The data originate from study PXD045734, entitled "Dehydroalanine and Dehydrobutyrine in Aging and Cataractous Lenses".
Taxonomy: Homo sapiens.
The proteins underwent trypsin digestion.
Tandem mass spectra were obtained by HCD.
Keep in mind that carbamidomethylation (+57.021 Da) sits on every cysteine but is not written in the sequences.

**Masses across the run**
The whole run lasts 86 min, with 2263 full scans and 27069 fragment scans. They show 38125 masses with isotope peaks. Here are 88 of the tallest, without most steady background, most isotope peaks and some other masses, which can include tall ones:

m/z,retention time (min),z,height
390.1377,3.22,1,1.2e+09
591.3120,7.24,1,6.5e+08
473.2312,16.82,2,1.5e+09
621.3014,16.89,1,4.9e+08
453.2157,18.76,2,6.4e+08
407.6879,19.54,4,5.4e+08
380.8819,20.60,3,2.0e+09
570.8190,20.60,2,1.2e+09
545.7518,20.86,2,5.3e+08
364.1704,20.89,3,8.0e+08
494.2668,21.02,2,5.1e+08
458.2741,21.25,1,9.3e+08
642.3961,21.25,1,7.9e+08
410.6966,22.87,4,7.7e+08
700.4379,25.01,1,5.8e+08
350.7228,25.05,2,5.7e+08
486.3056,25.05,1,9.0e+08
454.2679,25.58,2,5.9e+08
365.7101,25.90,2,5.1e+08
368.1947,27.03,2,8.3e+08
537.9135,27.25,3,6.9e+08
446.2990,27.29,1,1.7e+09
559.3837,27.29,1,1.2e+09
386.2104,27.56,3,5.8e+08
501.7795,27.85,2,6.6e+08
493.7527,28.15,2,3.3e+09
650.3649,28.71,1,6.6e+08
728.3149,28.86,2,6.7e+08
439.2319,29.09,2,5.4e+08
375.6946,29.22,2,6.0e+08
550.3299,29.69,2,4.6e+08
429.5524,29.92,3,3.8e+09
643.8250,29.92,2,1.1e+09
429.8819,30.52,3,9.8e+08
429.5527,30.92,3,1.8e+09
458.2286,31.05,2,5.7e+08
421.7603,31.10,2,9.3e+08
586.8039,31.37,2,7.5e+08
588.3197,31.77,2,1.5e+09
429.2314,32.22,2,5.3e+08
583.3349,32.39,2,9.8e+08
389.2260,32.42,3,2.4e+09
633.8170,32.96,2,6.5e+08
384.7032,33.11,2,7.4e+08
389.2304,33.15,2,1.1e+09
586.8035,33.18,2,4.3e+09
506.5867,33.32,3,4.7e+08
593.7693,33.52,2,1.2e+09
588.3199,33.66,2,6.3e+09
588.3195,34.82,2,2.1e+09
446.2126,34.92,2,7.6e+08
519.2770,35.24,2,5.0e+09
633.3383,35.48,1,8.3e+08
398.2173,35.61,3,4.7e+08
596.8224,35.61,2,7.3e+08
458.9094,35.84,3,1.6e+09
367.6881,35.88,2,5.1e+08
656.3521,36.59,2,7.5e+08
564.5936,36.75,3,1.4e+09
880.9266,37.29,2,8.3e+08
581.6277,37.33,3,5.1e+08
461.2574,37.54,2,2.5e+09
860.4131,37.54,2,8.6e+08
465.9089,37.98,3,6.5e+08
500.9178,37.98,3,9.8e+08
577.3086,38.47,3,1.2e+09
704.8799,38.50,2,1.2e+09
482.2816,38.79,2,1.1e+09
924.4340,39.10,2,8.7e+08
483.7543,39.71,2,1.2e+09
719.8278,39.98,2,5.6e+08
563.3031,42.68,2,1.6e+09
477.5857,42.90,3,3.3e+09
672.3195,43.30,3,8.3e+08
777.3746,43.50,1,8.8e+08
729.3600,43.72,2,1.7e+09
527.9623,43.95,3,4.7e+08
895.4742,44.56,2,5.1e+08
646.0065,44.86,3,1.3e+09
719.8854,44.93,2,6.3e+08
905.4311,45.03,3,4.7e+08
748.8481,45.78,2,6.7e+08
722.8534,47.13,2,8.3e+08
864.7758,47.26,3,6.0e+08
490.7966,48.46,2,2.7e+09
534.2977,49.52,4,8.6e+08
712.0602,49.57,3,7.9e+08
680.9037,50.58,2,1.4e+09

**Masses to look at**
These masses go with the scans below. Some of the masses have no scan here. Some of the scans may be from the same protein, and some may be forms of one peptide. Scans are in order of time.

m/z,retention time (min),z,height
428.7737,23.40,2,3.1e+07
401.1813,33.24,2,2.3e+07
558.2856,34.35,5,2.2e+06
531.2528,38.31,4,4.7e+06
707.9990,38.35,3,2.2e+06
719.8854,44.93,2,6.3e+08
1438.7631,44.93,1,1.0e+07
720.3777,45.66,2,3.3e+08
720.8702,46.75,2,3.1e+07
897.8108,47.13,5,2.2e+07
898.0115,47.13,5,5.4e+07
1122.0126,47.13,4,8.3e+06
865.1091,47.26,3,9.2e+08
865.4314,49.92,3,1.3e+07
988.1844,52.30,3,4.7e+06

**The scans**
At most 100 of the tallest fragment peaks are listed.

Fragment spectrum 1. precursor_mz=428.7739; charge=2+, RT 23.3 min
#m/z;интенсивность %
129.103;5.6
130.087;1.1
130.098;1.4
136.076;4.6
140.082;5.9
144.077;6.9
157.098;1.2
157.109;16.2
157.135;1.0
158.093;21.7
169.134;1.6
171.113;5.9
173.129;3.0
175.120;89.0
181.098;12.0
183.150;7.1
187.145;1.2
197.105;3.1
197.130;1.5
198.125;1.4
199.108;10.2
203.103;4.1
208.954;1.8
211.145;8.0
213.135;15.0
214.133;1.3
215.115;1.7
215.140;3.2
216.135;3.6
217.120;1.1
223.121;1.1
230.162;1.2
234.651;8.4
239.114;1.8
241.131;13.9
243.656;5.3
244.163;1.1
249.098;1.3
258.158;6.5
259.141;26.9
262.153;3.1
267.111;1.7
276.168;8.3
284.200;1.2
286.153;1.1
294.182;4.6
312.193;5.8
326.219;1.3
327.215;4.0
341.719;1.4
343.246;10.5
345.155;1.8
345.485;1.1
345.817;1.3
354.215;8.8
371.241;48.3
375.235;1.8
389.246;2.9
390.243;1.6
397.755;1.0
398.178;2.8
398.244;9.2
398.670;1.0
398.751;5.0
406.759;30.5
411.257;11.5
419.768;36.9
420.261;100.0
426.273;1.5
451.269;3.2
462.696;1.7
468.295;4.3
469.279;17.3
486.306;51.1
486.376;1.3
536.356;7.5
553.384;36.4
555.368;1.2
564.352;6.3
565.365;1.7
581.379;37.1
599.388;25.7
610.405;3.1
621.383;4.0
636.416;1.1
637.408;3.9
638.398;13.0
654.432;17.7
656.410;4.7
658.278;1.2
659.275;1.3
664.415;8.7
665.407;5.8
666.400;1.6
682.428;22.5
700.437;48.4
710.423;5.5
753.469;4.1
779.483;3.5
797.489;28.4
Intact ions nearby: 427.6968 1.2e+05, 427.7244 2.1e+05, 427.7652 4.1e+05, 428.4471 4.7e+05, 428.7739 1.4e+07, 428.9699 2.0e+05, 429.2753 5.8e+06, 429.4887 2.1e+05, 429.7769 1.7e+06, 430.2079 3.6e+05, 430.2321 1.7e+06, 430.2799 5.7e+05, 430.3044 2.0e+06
Peak assignments: 157.109 = y1-H2O, 158.093 = y1-NH3, 175.120 = y1, 183.150 = LP-CO internal, 187.145 = TL-CO internal, 197.130 = TL-H2O internal, 211.145 = LP internal, 215.140 = TL internal, 230.162 = a2, 234.651 = b4²⁺, 241.131 = b2-NH3, 243.656 = y4²⁺, 258.158 = b2, 259.141 = y2-NH3, 276.168 = y2, 294.182 = TLP-H2O internal, 312.193 = TLP internal, 341.719 = b6²⁺, 343.246 = a3, 354.215 = b3-NH3, 371.241 = b3, 419.768 = p-H2O²⁺, 420.261 = p-NH3²⁺, 451.269 = b4-NH3, 468.295 = b4, 469.279 = y4-NH3, 486.306 = y4, 553.384 = a5, 564.352 = b5-NH3, 581.379 = b5, 599.388 = y5, 654.432 = a6, 664.415 = b6-H2O, 665.407 = b6-NH3, 682.428 = b6, 700.437 = y6
Top hit: RTLPLTR - 70%; RTPLLTR - 5%

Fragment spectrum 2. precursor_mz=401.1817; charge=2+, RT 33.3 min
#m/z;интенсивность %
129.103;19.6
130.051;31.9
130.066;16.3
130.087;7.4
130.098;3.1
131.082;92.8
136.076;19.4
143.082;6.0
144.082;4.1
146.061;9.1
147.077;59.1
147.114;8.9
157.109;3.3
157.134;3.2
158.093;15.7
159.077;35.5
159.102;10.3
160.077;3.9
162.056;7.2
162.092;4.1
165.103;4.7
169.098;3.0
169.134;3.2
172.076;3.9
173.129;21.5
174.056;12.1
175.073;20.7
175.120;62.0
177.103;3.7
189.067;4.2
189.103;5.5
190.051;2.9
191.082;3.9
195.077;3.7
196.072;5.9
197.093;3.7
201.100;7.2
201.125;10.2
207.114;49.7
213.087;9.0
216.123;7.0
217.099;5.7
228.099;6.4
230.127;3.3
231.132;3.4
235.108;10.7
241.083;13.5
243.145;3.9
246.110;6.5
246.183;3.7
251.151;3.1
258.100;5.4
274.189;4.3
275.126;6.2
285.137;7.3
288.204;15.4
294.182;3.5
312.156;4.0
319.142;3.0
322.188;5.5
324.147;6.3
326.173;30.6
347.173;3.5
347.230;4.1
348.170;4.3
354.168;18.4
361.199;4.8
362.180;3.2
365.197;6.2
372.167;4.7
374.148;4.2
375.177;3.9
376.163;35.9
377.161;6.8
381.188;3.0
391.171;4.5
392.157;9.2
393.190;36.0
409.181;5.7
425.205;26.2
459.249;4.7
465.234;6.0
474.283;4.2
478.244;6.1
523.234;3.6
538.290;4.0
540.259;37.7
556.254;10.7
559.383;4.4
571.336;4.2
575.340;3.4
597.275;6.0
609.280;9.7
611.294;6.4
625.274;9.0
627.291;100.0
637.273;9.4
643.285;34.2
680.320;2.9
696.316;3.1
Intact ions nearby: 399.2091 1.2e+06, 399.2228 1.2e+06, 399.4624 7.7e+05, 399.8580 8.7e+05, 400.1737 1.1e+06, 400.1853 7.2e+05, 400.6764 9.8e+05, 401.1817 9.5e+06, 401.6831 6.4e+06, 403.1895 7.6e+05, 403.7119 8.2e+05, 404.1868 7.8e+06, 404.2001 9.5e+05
Peak assignments: no assignments
Top hit: no reliable match

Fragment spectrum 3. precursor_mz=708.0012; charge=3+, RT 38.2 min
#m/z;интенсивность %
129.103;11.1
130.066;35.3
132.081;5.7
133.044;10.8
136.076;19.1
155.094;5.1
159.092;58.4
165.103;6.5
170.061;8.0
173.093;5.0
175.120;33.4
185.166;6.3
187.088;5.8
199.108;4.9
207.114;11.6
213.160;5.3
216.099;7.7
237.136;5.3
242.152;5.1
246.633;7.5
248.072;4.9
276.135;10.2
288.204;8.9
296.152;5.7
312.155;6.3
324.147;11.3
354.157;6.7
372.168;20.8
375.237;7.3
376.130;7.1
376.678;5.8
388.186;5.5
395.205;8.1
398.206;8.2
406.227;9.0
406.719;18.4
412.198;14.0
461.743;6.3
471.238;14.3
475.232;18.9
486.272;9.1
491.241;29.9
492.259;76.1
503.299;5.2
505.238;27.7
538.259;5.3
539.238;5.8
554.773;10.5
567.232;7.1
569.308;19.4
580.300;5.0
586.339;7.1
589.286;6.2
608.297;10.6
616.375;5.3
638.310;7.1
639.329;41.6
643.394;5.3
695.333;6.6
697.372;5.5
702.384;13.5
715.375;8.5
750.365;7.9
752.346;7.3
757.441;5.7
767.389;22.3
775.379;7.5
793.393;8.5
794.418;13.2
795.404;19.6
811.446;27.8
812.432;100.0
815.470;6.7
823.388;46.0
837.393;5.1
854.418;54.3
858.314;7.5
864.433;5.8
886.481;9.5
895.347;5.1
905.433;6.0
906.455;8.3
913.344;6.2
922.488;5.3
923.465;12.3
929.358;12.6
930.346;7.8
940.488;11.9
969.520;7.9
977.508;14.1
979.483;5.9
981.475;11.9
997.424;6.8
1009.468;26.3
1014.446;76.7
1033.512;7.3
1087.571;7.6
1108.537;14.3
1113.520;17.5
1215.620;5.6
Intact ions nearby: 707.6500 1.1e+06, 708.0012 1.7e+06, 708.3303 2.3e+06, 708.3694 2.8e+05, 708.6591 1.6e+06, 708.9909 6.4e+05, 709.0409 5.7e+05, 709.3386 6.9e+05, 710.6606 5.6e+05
Peak assignments: 133.044 = imm. C(cam), 136.076 = imm. Y, 159.092 = imm. W, 175.120 = y1, 207.114 = a2, 216.099 = SQ internal, 237.136 = HV internal, 246.633 = y4²⁺, 248.072 = CS internal, 276.135 = QF internal, 354.157 = b3-H2O, 372.168 = b3, 376.130 = CSQ internal, 376.678 = b7²⁺, 395.205 = y3, 412.198 = b8²⁺, 471.238 = b4, 475.232 = y4-NH3, 492.259 = y4, 505.238 = b9²⁺, 554.773 = b10²⁺, 580.300 = a5, 608.297 = b5, 639.329 = y5, 695.333 = b6, 750.365 = y6-NH3, 752.346 = b7, 767.389 = y6, 823.388 = b8, 837.393 = y7-NH3, 854.418 = y7, 981.475 = a9, 997.424 = y8-NH3, 1009.468 = b9, 1014.446 = y8, 1108.537 = b10, 1113.520 = y9
Top hit: SFHVHSGAWVCSQFPGYR - 99%
Protein: Beta-crystallin A4 (CRYBA4, P53673)

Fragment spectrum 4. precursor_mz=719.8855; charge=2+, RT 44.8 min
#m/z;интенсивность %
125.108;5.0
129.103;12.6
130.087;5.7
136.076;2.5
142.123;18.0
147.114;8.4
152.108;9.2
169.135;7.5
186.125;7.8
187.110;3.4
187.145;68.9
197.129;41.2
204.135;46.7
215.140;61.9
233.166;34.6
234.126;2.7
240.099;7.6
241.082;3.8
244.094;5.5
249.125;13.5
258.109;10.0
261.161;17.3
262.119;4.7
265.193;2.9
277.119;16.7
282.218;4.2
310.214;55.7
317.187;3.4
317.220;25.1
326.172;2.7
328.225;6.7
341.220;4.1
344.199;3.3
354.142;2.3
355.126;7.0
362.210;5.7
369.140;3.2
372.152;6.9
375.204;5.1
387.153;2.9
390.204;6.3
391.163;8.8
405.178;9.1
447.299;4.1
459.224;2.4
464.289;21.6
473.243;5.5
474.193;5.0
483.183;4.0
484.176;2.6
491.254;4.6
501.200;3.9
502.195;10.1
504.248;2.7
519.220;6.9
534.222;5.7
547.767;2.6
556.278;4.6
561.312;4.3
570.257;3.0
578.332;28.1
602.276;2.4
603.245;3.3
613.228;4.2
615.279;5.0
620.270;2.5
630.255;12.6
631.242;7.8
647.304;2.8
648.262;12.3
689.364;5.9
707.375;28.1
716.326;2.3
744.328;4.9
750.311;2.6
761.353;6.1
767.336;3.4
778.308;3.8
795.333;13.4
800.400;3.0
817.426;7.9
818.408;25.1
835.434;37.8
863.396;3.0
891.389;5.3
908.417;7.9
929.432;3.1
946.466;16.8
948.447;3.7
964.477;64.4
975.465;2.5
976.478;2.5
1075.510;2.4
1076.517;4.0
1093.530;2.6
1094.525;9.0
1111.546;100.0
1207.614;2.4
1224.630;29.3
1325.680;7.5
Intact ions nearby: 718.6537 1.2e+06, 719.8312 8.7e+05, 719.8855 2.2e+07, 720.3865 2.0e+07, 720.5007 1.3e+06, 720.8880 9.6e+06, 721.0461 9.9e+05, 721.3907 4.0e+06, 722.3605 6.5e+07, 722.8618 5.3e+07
Peak assignments: 129.103 = y1-H2O, 130.087 = y1-NH3, 147.114 = y1, 186.125 = y2-H2O, 187.110 = y2-NH3, 187.145 = a2, 197.129 = b2-H2O, 204.135 = y2, 215.140 = b2, 233.166 = IF-CO internal, 234.126 = NF-CO internal, 240.099 = EQ-H2O internal, 244.094 = EN internal, 249.125 = FE-CO internal, 258.109 = EQ internal, 261.161 = IF internal, 262.119 = NF internal, 277.119 = FE internal, 310.214 = b3-H2O, 317.220 = y3, 328.225 = b3, 344.199 = TIF-H2O internal, 354.142 = QEN-H2O internal, 362.210 = TIF internal, 369.140 = EQE-H2O internal, 372.152 = QEN internal, 375.204 = NFL internal, 387.153 = EQE internal, 390.204 = IFE internal, 391.163 = ENF internal, 405.178 = FEQ internal, 464.289 = y4, 491.254 = TIFE internal, 501.200 = EQEN internal, 504.248 = ENFL internal, 519.220 = QENF internal, 534.222 = FEQE internal, 547.767 = y9-NH3²⁺, 556.278 = y9²⁺, 578.332 = y5, 689.364 = y6-H2O, 707.375 = y6, 817.426 = y7-H2O, 818.408 = y7-NH3, 835.434 = y7, 946.466 = y8-H2O, 964.477 = y8, 1093.530 = y9-H2O, 1094.525 = y9-NH3, 1111.546 = y9, 1207.614 = y10-NH3, 1224.630 = y10, 1325.680 = y11
Top hit: LTIFEQENFLGK - 99%
Protein: Beta-crystallin A4 (CRYBA4, P53673)

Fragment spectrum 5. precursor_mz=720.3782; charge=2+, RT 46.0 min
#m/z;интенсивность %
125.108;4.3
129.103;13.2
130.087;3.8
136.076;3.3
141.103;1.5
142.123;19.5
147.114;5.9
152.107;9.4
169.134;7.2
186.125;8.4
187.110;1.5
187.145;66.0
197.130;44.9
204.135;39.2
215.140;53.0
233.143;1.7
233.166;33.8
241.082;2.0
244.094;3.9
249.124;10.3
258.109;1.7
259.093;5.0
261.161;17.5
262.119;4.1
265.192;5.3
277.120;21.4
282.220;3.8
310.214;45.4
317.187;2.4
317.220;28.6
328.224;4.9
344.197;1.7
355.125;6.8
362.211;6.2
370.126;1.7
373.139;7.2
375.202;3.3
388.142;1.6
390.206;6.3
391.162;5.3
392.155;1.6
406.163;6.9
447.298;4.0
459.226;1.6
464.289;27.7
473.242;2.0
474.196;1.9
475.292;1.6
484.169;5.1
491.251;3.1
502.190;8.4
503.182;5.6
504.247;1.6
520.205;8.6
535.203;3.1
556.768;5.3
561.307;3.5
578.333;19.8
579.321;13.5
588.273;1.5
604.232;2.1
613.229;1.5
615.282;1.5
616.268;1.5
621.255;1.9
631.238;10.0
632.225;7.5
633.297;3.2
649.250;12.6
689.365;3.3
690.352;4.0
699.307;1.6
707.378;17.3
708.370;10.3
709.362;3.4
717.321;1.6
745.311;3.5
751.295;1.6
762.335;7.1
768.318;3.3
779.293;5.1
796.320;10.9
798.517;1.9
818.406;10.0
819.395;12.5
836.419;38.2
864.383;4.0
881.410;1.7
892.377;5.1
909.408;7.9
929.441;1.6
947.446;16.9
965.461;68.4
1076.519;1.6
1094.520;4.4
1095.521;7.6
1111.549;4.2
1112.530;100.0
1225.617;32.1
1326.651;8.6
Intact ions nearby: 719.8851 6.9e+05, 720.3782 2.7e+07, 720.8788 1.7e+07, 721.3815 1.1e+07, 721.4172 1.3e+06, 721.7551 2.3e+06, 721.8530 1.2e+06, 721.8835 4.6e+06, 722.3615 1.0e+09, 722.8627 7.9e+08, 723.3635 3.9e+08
Against scan 4, this peptide measures about 0.99 Da heavier. Shared peaks include scan 4's b2, b3, y1, y2, y3, y4, y5 and y6. Shifted by that mass, divided by the ion's charge: that scan's y7 to 836.419, y8 to 965.461, y9 to 1112.530, y9²⁺ to 556.768, y10 to 1225.617.
Peak assignments: 129.103 = y1-H2O, 130.087 = y1-NH3, 147.114 = y1, 186.125 = y2-H2O, 187.110 = y2-NH3, 187.145 = a2, 197.130 = b2-H2O, 204.135 = y2, 215.140 = b2, 233.166 = IF-CO internal, 241.082 = EQ[+0.9840]-H2O internal, 244.094 = EN internal, 249.124 = FE-CO internal, 259.093 = EQ[+0.9840] internal, 261.161 = IF internal, 262.119 = NF internal, 277.120 = FE internal, 310.214 = b3-H2O, 317.220 = y3, 328.224 = b3, 344.197 = TIF-H2O internal, 355.125 = Q[+0.9840]EN-H2O internal, 362.211 = TIF internal, 373.139 = Q[+0.9840]EN internal, 375.202 = NFL internal, 390.206 = IFE internal, 391.162 = ENF internal, 406.163 = FEQ[+0.9840] internal, 447.298 = a4, 464.289 = y4, 475.292 = b4, 491.251 = TIFE internal, 504.247 = ENFL internal, 520.205 = Q[+0.9840]ENF internal, 535.203 = FEQ[+0.9840]E internal, 556.768 = y9²⁺, 561.307 = y5-NH3, 578.333 = y5, 689.365 = y6-H2O, 690.352 = y6-NH3, 707.378 = y6, 818.406 = y7-H2O, 819.395 = y7-NH3, 836.419 = y7, 947.446 = y8-H2O, 965.461 = y8, 1094.520 = y9-H2O, 1112.530 = y9, 1225.617 = y10
Top hit: LTIFEQ[+0.9840]ENFLGK - 95%
Protein: Beta-crystallin A4 (CRYBA4, P53673)

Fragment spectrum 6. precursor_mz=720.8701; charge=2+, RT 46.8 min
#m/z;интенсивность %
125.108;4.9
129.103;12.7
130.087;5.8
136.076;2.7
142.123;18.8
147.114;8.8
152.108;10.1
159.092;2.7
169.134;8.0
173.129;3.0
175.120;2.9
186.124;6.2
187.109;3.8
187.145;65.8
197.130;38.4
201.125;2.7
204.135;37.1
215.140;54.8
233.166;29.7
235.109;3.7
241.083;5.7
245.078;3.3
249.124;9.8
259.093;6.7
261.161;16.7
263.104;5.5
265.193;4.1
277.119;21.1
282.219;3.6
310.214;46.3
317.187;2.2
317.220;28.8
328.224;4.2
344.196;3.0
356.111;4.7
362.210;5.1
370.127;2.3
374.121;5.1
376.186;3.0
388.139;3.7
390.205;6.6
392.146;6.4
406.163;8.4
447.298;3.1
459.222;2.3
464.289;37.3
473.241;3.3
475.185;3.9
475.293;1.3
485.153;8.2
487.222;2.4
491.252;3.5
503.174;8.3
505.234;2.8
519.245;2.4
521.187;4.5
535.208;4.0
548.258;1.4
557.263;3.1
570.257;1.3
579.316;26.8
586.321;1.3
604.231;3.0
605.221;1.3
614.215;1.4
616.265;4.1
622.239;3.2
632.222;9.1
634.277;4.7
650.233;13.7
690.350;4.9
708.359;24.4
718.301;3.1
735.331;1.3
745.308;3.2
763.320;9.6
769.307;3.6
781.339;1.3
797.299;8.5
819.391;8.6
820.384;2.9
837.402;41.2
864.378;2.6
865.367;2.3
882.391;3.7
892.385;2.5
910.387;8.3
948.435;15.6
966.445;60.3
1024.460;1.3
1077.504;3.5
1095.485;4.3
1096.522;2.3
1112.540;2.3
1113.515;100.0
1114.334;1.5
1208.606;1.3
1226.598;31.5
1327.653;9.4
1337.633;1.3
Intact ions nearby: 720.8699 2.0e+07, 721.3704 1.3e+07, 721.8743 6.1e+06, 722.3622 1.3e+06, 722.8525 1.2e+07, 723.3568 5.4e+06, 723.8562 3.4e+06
Relative to scan 5, the neutral mass is about 0.98 Da heavier. The peaks in common include scan 5's b2, b3, b4, y1, y2, y3 and y4. Shifted by that mass: scan 5's y5 to 579.316, y6 to 708.359, y7 to 837.402, y8 to 966.445, y9 to 1113.515.
Peak assignments: 129.103 = y1-H2O, 130.087 = y1-NH3, 147.114 = y1, 186.124 = y2-H2O, 187.109 = y2-NH3, 187.145 = a2, 197.130 = b2-H2O, 204.135 = y2, 215.140 = b2, 233.166 = IF-CO internal, 235.109 = N[+0.9840]F-CO internal, 241.083 = EQ[+0.9840]-H2O internal, 245.078 = EN[+0.9840] internal, 249.124 = FE-CO internal, 259.093 = EQ[+0.9840] internal, 261.161 = IF internal, 263.104 = N[+0.9840]F internal, 277.119 = FE internal, 310.214 = b3-H2O, 317.220 = y3, 328.224 = b3, 344.196 = TIF-H2O internal, 356.111 = Q[+0.9840]EN[+0.9840]-H2O internal, 362.210 = TIF internal, 370.127 = EQ[+0.9840]E-H2O internal, 374.121 = Q[+0.9840]EN[+0.9840] internal, 376.186 = N[+0.9840]FL internal, 388.139 = EQ[+0.9840]E internal, 390.205 = IFE internal, 392.146 = EN[+0.9840]F internal, 406.163 = FEQ[+0.9840] internal, 447.298 = a4, 464.289 = y4, 475.293 = b4, 491.252 = TIFE internal, 505.234 = EN[+0.9840]FL internal, 519.245 = IFEQ[+0.9840] internal, 521.187 = Q[+0.9840]EN[+0.9840]F internal, 535.208 = FEQ[+0.9840]E internal, 548.258 = y9-H2O²⁺, 557.263 = y9²⁺, 579.316 = y5, 586.321 = b5-H2O, 690.350 = y6-H2O, 708.359 = y6, 819.391 = y7-H2O, 820.384 = y7-NH3, 837.402 = y7, 948.435 = y8-H2O, 966.445 = y8, 1113.515 = y9, 1226.598 = y10, 1327.653 = y11
Top hit: LTIFEQ[+0.9840]EN[+0.9840]FLGK - 99%
Protein: Beta-crystallin A4 (CRYBA4, P53673)

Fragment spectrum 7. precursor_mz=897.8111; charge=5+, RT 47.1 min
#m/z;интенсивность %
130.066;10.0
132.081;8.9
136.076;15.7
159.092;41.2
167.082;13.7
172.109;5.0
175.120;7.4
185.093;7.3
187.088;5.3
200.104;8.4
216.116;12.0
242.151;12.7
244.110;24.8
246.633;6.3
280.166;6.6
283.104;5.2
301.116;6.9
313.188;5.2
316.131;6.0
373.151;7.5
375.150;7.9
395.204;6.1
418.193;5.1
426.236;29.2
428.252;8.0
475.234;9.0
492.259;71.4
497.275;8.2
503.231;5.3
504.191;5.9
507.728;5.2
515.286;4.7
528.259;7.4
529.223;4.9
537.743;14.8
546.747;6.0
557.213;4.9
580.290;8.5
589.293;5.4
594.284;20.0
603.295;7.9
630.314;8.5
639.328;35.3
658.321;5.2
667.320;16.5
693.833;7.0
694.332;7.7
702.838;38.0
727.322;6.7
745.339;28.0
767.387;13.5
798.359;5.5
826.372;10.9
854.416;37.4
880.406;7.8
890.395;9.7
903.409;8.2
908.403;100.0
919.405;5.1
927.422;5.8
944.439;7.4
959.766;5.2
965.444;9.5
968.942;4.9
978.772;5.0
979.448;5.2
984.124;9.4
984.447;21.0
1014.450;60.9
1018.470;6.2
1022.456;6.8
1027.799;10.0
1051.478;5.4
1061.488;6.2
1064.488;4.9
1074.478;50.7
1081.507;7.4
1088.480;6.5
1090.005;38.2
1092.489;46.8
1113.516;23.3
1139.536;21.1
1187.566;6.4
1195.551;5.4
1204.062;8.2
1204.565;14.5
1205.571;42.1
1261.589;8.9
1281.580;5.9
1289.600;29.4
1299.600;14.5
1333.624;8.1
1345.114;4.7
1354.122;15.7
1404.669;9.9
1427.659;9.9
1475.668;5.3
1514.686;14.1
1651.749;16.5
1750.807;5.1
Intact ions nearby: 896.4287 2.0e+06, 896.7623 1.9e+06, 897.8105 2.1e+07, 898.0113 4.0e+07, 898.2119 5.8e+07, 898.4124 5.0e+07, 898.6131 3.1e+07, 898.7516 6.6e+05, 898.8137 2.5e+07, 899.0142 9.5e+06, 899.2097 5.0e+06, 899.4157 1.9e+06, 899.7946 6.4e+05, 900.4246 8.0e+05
Compared with scan 3, the neutral mass is about 2363.04 Da heavier. Shared peaks include scan 3's y3, y4, y4²⁺, y5, y6, y7, y8 and y9.
Peak assignments: 136.076 = imm. Y, 159.092 = imm. W, 167.082 = PS-H2O internal, 172.109 = QA-CO internal, 175.120 = y1, 185.093 = PS internal, 200.104 = QA internal, 242.151 = LQ internal, 244.110 = GW internal, 246.633 = y4²⁺, 283.104 = EGN-H2O internal, 301.116 = EGN internal, 313.188 = LQA internal, 316.131 = WE internal, 373.151 = GWE internal, 375.150 = MGW internal, 395.204 = y3, 426.236 = PSLQ internal, 428.252 = b4, 475.234 = y4-NH3, 492.259 = y4, 497.275 = b5-H2O, 503.231 = b9²⁺, 504.191 = MGWE internal, 507.728 = y8²⁺, 515.286 = b5, 537.743 = b10-H2O²⁺, 546.747 = b10²⁺, 594.284 = b11-H2O²⁺, 603.295 = b11²⁺, 630.314 = b6, 639.328 = y5, 658.321 = b12-H2O²⁺, 667.320 = b12²⁺, 693.833 = b13-H2O²⁺, 694.332 = b13-NH3²⁺, 702.838 = b13²⁺, 727.322 = b7-H2O, 745.339 = b7, 767.387 = y6, 826.372 = y14²⁺, 854.416 = y7, 880.406 = a8, 890.395 = b8-H2O, 908.403 = b8, 944.439 = y16²⁺, 984.124 = y26³⁺, 1014.450 = y8, 1027.799 = y27³⁺, 1051.478 = y28³⁺, 1061.488 = y18²⁺, 1064.488 = a10, 1074.478 = b10-H2O, 1090.005 = y19²⁺, 1092.489 = b10, 1113.516 = y9, 1139.536 = y20²⁺, 1187.566 = b11-H2O, 1195.551 = y21-NH3²⁺, 1204.062 = y21²⁺, 1204.565 = y21²⁺ isotope, 1205.571 = b11, 1281.580 = y10-H2O, 1289.600 = y23²⁺, 1299.600 = y10, 1333.624 = b12, 1345.114 = y24-H2O²⁺, 1354.122 = y24²⁺, 1404.669 = b13, 1427.659 = y12, 1475.668 = y26²⁺, 1514.686 = y13, 1651.749 = y14, 1750.807 = y15
Top hit: KGELSDDYPSLQAMGWEGNEVGSFHVHSGAWVCSQFPGYR - 99%
Protein: Beta-crystallin A4 (CRYBA4, P53673)

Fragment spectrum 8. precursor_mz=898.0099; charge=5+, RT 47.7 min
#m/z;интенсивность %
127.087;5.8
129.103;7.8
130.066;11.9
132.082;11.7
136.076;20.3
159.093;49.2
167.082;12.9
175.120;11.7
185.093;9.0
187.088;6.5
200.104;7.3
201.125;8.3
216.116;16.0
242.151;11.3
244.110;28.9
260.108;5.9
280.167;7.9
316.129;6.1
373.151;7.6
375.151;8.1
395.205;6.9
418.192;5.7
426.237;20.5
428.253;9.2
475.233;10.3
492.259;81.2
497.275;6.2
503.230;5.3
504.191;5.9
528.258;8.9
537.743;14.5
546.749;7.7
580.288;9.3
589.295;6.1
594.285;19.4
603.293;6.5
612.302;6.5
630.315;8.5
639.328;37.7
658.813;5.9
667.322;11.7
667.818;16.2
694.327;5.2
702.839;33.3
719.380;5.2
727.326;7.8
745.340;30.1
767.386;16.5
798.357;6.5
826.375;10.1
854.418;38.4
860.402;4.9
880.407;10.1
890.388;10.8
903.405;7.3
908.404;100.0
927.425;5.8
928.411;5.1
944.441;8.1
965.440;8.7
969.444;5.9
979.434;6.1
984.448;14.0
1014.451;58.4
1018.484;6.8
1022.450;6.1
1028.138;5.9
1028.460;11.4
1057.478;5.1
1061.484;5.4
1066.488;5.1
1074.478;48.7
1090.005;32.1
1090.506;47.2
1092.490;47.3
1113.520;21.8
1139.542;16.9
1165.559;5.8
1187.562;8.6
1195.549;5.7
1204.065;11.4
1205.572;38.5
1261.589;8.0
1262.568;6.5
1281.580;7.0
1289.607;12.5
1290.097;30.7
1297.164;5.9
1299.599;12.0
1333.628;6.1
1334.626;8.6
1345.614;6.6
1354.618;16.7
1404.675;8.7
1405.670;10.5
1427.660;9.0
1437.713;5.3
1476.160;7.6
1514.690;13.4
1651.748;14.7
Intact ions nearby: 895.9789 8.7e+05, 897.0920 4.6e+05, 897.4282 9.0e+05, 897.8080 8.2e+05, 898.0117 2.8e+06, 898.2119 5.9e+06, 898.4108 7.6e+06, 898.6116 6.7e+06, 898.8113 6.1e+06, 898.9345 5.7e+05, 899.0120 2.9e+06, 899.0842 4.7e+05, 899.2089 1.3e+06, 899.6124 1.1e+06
Against scan 7, the neutral mass is about 0.99 Da heavier. Recurring here: that scan's y13, y14, y14²⁺, y16²⁺, y18²⁺, y19²⁺, y20²⁺ and y21²⁺. Moved by the same mass, divided by the ion's charge: that scan's y23²⁺ to 1290.097, y24²⁺ to 1354.618, y26²⁺ to 1476.160, y26³⁺ to 984.448.
Peak assignments: 136.076 = imm. Y, 159.093 = imm. W, 167.082 = PS-H2O internal, 175.120 = y1, 185.093 = PS internal, 200.104 = QA internal, 201.125 = LS internal, 216.116 = GW-CO internal, 242.151 = LQ internal, 244.110 = GW internal, 260.108 = VC internal, 316.129 = WE internal, 373.151 = GWE internal, 375.151 = MGW internal, 395.205 = y3, 426.237 = PSLQ internal, 428.253 = b4, 475.233 = y4-NH3, 492.259 = y4, 497.275 = b5-H2O, 503.230 = b9²⁺, 504.191 = MGWE internal, 537.743 = b10-H2O²⁺, 546.749 = b10²⁺, 594.285 = b11-H2O²⁺, 603.293 = b11²⁺, 612.302 = b6-H2O, 630.315 = b6, 639.328 = y5, 658.813 = b12-NH3²⁺, 667.322 = b12²⁺, 667.818 = b12²⁺ isotope, 694.327 = b13-NH3²⁺, 702.839 = b13²⁺, 727.326 = b7-H2O, 745.340 = b7, 767.386 = y6, 826.375 = y14²⁺, 854.418 = y7, 860.402 = y23³⁺, 880.407 = a8, 890.388 = b8-H2O, 903.405 = y24³⁺, 908.404 = b8, 944.441 = y16²⁺, 965.440 = y25³⁺, 984.448 = y26³⁺, 1014.451 = y8, 1061.484 = y18²⁺, 1074.478 = b10-H2O, 1090.005 = y19²⁺, 1090.506 = y19²⁺ isotope, 1092.490 = b10, 1113.520 = y9, 1139.542 = y20²⁺, 1187.562 = b11-H2O, 1195.549 = y21-NH3²⁺, 1204.065 = y21²⁺, 1205.572 = b11, 1261.589 = y22²⁺, 1281.580 = y10-H2O, 1290.097 = y23²⁺, 1299.599 = y10, 1333.628 = b12, 1334.626 = b12 isotope, 1345.614 = y24-H2O²⁺, 1354.618 = y24²⁺, 1404.675 = b13, 1405.670 = b13 isotope, 1427.660 = y12, 1476.160 = y26²⁺, 1514.690 = y13, 1651.748 = y14
Top hit: KGELSDDYPSLQAMGWEGN[+0.9840]EVGSFHVHSGAWVCSQFPGYR - 95%
Protein: Beta-crystallin A4 (CRYBA4, P53673)

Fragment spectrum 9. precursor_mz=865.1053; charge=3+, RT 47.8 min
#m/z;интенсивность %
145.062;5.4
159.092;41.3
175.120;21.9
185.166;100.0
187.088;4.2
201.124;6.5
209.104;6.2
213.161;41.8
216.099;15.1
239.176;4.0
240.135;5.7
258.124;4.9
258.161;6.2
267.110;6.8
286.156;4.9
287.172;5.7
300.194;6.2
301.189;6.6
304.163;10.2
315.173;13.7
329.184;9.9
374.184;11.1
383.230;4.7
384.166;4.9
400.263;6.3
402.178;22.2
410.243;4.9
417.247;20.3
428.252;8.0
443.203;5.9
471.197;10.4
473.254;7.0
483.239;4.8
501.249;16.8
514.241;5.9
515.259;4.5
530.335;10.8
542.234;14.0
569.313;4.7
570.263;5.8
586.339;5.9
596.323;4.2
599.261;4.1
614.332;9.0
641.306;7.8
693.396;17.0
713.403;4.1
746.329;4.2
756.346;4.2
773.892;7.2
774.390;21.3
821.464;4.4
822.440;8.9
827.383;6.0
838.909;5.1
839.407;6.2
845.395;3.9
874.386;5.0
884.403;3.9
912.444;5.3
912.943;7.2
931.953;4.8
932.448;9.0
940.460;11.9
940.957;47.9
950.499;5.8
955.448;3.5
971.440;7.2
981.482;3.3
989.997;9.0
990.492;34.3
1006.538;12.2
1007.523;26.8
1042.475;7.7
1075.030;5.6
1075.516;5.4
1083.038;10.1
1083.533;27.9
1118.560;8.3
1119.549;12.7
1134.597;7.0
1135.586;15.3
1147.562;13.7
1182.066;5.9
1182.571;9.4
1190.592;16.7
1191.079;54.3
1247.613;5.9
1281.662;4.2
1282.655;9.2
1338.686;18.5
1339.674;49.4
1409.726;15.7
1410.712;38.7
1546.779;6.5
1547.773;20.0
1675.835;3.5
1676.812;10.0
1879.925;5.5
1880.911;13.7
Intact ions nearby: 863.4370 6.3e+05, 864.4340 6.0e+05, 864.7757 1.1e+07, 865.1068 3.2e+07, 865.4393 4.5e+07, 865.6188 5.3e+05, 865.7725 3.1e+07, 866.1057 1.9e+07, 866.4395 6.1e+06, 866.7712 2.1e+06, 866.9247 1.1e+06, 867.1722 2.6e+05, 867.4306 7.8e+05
Peak assignments: 145.062 = SG internal, 159.092 = imm. W, 175.120 = y1, 185.166 = a2, 201.124 = LS internal, 209.104 = HA internal, 213.161 = b2, 216.099 = SGA internal, 258.124 = AW internal, 267.110 = EH internal, 286.156 = y2-H2O, 300.194 = b3, 304.163 = y2, 329.184 = LSGA internal, 402.178 = SGAW internal, 410.243 = b5-H2O, 417.247 = y3, 428.252 = b5, 530.335 = y4, 586.339 = a6, 596.323 = b6-H2O, 614.332 = b6, 693.396 = y5, 713.403 = b7, 774.390 = y13²⁺, 822.440 = y6, 838.909 = y14²⁺, 839.407 = y14²⁺ isotope, 912.444 = y15²⁺, 912.943 = y15²⁺ isotope, 931.953 = y16-H2O²⁺, 932.448 = y16-NH3²⁺, 940.957 = y16²⁺, 950.499 = y7, 981.482 = y17-H2O²⁺, 990.492 = y17²⁺, 1007.523 = y8, 1075.030 = y18-NH3²⁺, 1083.533 = y18²⁺, 1118.560 = y9-NH3, 1135.586 = y9, 1147.562 = y20²⁺, 1182.066 = y21-H2O²⁺, 1182.571 = y21-NH3²⁺, 1191.079 = y21²⁺, 1247.613 = y22²⁺, 1282.655 = y10, 1339.674 = y11, 1410.712 = y12, 1547.773 = y13, 1676.812 = y14, 1880.911 = y16
Top hit: VLSGAWVGFEHAGFQGQQ[+0.9840]YILER - 75%; VLSGAWVGFEHAGFQGQ[+0.9840]QYILER - 25%
Protein: Beta-crystallin A4 (CRYBA4, P53673)

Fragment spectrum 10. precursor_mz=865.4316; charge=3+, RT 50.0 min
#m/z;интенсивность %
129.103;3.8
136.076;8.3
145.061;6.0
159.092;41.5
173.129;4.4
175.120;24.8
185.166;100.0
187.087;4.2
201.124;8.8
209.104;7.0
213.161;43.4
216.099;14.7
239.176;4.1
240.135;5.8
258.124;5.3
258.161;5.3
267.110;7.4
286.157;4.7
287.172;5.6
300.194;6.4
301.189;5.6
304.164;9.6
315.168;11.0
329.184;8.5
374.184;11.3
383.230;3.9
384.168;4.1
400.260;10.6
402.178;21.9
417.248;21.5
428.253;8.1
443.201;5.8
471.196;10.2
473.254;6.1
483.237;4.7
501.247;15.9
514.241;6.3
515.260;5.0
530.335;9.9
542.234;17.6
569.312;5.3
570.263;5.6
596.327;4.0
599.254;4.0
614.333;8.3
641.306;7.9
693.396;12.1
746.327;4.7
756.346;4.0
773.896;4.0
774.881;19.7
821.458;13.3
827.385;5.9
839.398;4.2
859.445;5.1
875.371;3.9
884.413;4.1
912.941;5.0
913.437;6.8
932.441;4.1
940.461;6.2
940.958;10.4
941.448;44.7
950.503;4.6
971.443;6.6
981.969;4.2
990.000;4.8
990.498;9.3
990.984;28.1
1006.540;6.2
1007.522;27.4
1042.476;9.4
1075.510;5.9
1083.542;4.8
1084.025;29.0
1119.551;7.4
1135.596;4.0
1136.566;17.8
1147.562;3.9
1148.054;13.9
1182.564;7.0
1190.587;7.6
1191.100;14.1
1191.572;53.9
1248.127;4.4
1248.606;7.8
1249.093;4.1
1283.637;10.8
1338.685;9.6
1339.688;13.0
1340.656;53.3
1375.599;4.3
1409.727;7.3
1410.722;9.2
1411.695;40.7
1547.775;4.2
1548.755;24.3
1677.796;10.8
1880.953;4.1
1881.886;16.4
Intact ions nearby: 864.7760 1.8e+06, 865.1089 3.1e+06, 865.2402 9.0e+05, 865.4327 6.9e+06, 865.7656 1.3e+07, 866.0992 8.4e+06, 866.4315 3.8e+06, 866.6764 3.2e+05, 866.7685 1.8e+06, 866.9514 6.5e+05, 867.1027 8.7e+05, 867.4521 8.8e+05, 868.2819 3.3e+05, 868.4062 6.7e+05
Peak assignments: 136.076 = imm. Y, 145.061 = SG internal, 159.092 = imm. W, 173.129 = LS-CO internal, 175.120 = y1, 185.166 = a2, 201.124 = LS internal, 209.104 = HA internal, 213.161 = b2, 216.099 = SGA internal, 258.124 = AW internal, 267.110 = EH internal, 286.157 = y2-H2O, 300.194 = b3, 304.164 = y2, 329.184 = LSGA internal, 400.260 = a5, 402.178 = SGAW internal, 417.248 = y3, 428.253 = b5, 530.335 = y4, 596.327 = b6-H2O, 614.333 = b6, 693.396 = y5, 774.881 = y13²⁺, 821.458 = y6, 839.398 = y14²⁺, 912.941 = y15²⁺, 913.437 = y15²⁺ isotope, 932.441 = y16-H2O²⁺, 941.448 = y16²⁺, 950.503 = y7, 981.969 = y17-H2O²⁺, 990.498 = y8-NH3, 990.984 = y17²⁺, 1007.522 = y8, 1075.510 = y18-NH3²⁺, 1084.025 = y18²⁺, 1119.551 = y19²⁺, 1136.566 = y9, 1148.054 = y20²⁺, 1182.564 = y21-H2O²⁺, 1191.572 = y21²⁺, 1283.637 = y10, 1340.656 = y11, 1411.695 = y12, 1548.755 = y13, 1677.796 = y14, 1881.886 = y16
Top hit: VLSGAWVGFEHAGFQ[+0.9840]GQ[+0.9840]QYILER - 98%
Protein: Beta-crystallin A4 (CRYBA4, P53673)

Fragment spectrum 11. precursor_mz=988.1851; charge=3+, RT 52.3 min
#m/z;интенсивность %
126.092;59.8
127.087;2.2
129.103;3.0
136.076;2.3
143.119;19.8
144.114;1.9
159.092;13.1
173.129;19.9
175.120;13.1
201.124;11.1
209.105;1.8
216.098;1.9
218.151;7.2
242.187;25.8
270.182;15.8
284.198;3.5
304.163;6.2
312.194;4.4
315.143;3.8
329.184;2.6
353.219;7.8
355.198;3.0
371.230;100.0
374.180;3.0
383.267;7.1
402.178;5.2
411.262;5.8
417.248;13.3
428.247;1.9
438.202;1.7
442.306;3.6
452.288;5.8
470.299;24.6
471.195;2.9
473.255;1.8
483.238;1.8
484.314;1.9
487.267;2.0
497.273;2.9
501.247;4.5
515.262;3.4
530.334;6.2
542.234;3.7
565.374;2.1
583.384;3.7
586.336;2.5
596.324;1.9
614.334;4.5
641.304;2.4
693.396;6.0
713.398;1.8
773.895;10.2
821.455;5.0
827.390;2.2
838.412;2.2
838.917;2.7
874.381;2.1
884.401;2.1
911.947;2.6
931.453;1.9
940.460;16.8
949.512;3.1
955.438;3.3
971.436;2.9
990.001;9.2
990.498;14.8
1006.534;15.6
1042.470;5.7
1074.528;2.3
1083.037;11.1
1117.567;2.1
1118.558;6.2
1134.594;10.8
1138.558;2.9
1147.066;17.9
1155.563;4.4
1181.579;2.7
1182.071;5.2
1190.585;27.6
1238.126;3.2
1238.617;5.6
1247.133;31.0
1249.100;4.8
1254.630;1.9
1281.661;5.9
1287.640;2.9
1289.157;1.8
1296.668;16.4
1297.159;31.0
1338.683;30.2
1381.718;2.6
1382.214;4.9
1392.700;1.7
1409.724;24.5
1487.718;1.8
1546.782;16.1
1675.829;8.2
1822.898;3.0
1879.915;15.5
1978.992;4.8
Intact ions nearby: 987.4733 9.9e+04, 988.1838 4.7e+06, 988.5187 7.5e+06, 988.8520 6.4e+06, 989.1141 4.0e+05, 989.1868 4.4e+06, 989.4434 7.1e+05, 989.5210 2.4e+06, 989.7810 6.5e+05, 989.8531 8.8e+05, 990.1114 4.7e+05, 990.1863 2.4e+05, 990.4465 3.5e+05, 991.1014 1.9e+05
Against scan 10, this peptide measures about 368.26 Da heavier. Shared peaks include that scan's y1, y2, y3, y4, y5 and y6.
Peak assignments: 126.092 = imm. K(ac)-NH3, 136.076 = imm. Y, 143.119 = imm. K(ac), 159.092 = imm. W, 173.129 = a2, 175.120 = y1, 201.124 = b2, 209.105 = HA internal, 216.098 = SGA internal, 242.187 = K[+42.0106]V-CO internal, 270.182 = K[+42.0106]V internal, 284.198 = LK[+42.0106] internal, 304.163 = y2, 329.184 = LSGA internal, 353.219 = b3-H2O, 371.230 = b3, 383.267 = LK[+42.0106]V internal, 402.178 = SGAW internal, 417.248 = y3, 442.306 = a4, 452.288 = b4-H2O, 470.299 = b4, 530.334 = y4, 565.374 = b5-H2O, 583.384 = b5, 693.396 = y5, 773.895 = y13²⁺, 821.455 = y6, 838.412 = y14²⁺, 838.917 = y14²⁺ isotope, 911.947 = y15²⁺, 931.453 = y16-H2O²⁺, 940.460 = y16²⁺, 949.512 = y7, 990.001 = y17²⁺, 990.498 = y17²⁺ isotope, 1006.534 = y8, 1074.528 = y18-NH3²⁺, 1083.037 = y18²⁺, 1117.567 = y9-NH3, 1118.558 = y19²⁺, 1134.594 = y9, 1138.558 = y20-NH3²⁺, 1147.066 = y20²⁺, 1181.579 = y21-H2O²⁺, 1182.071 = y21-NH3²⁺, 1190.585 = y21²⁺, 1238.126 = y22-H2O²⁺, 1238.617 = y22-NH3²⁺, 1247.133 = y22²⁺, 1281.661 = y10, 1296.668 = y23²⁺, 1297.159 = y23²⁺ isotope, 1338.683 = y11, 1381.718 = y24²⁺, 1382.214 = y24²⁺ isotope, 1392.700 = y12-NH3, 1409.724 = y12, 1546.782 = y13, 1675.829 = y14, 1822.898 = y15, 1879.915 = y16, 1978.992 = y17
Top hit: SLK[+42.0106]VLSGAWVGFEHAGFQGQQYILER - 90%
Protein: Beta-crystallin A4 (CRYBA4, P53673)

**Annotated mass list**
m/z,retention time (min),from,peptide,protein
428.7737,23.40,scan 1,RTLPLTR (uncertain),-
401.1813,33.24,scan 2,no label,-
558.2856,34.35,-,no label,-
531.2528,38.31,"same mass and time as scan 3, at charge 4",SFHVHSGAWVCSQFPGYR,CRYBA4
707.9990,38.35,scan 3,SFHVHSGAWVCSQFPGYR,CRYBA4
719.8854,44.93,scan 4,LTIFEQENFLGK,CRYBA4
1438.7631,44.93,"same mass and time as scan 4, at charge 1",LTIFEQENFLGK,CRYBA4
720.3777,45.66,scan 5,LTIFEQ[+0.9840]ENFLGK,CRYBA4
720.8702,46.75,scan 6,LTIFEQ[+0.9840]EN[+0.9840]FLGK,CRYBA4
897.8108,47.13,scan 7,KGELSDDYPSLQAMGWEGNEVGSFHVHSGAWVCSQFPGYR,CRYBA4
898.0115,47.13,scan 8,KGELSDDYPSLQAMGWEGN[+0.9840]EVGSFHVHSGAWVCSQFPGYR,CRYBA4
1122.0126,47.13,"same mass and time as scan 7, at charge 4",KGELSDDYPSLQAMGWEGNEVGSFHVHSGAWVCSQFPGYR,CRYBA4
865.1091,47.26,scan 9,VLSGAWVGFEHAGFQGQQ[+0.9840]YILER (site uncertain),CRYBA4
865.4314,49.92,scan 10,VLSGAWVGFEHAGFQ[+0.9840]GQ[+0.9840]QYILER,CRYBA4
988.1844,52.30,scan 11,SLK[+42.0106]VLSGAWVGFEHAGFQGQQYILER,CRYBA4

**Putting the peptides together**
- Scans 3, 4, 5, 6, 7, 8, 9, 10 and 11: 5 peptides of Beta-crystallin A4 (CRYBA4, P53673). These scans cover residues 46-71 and 107-158 of its 196 residues.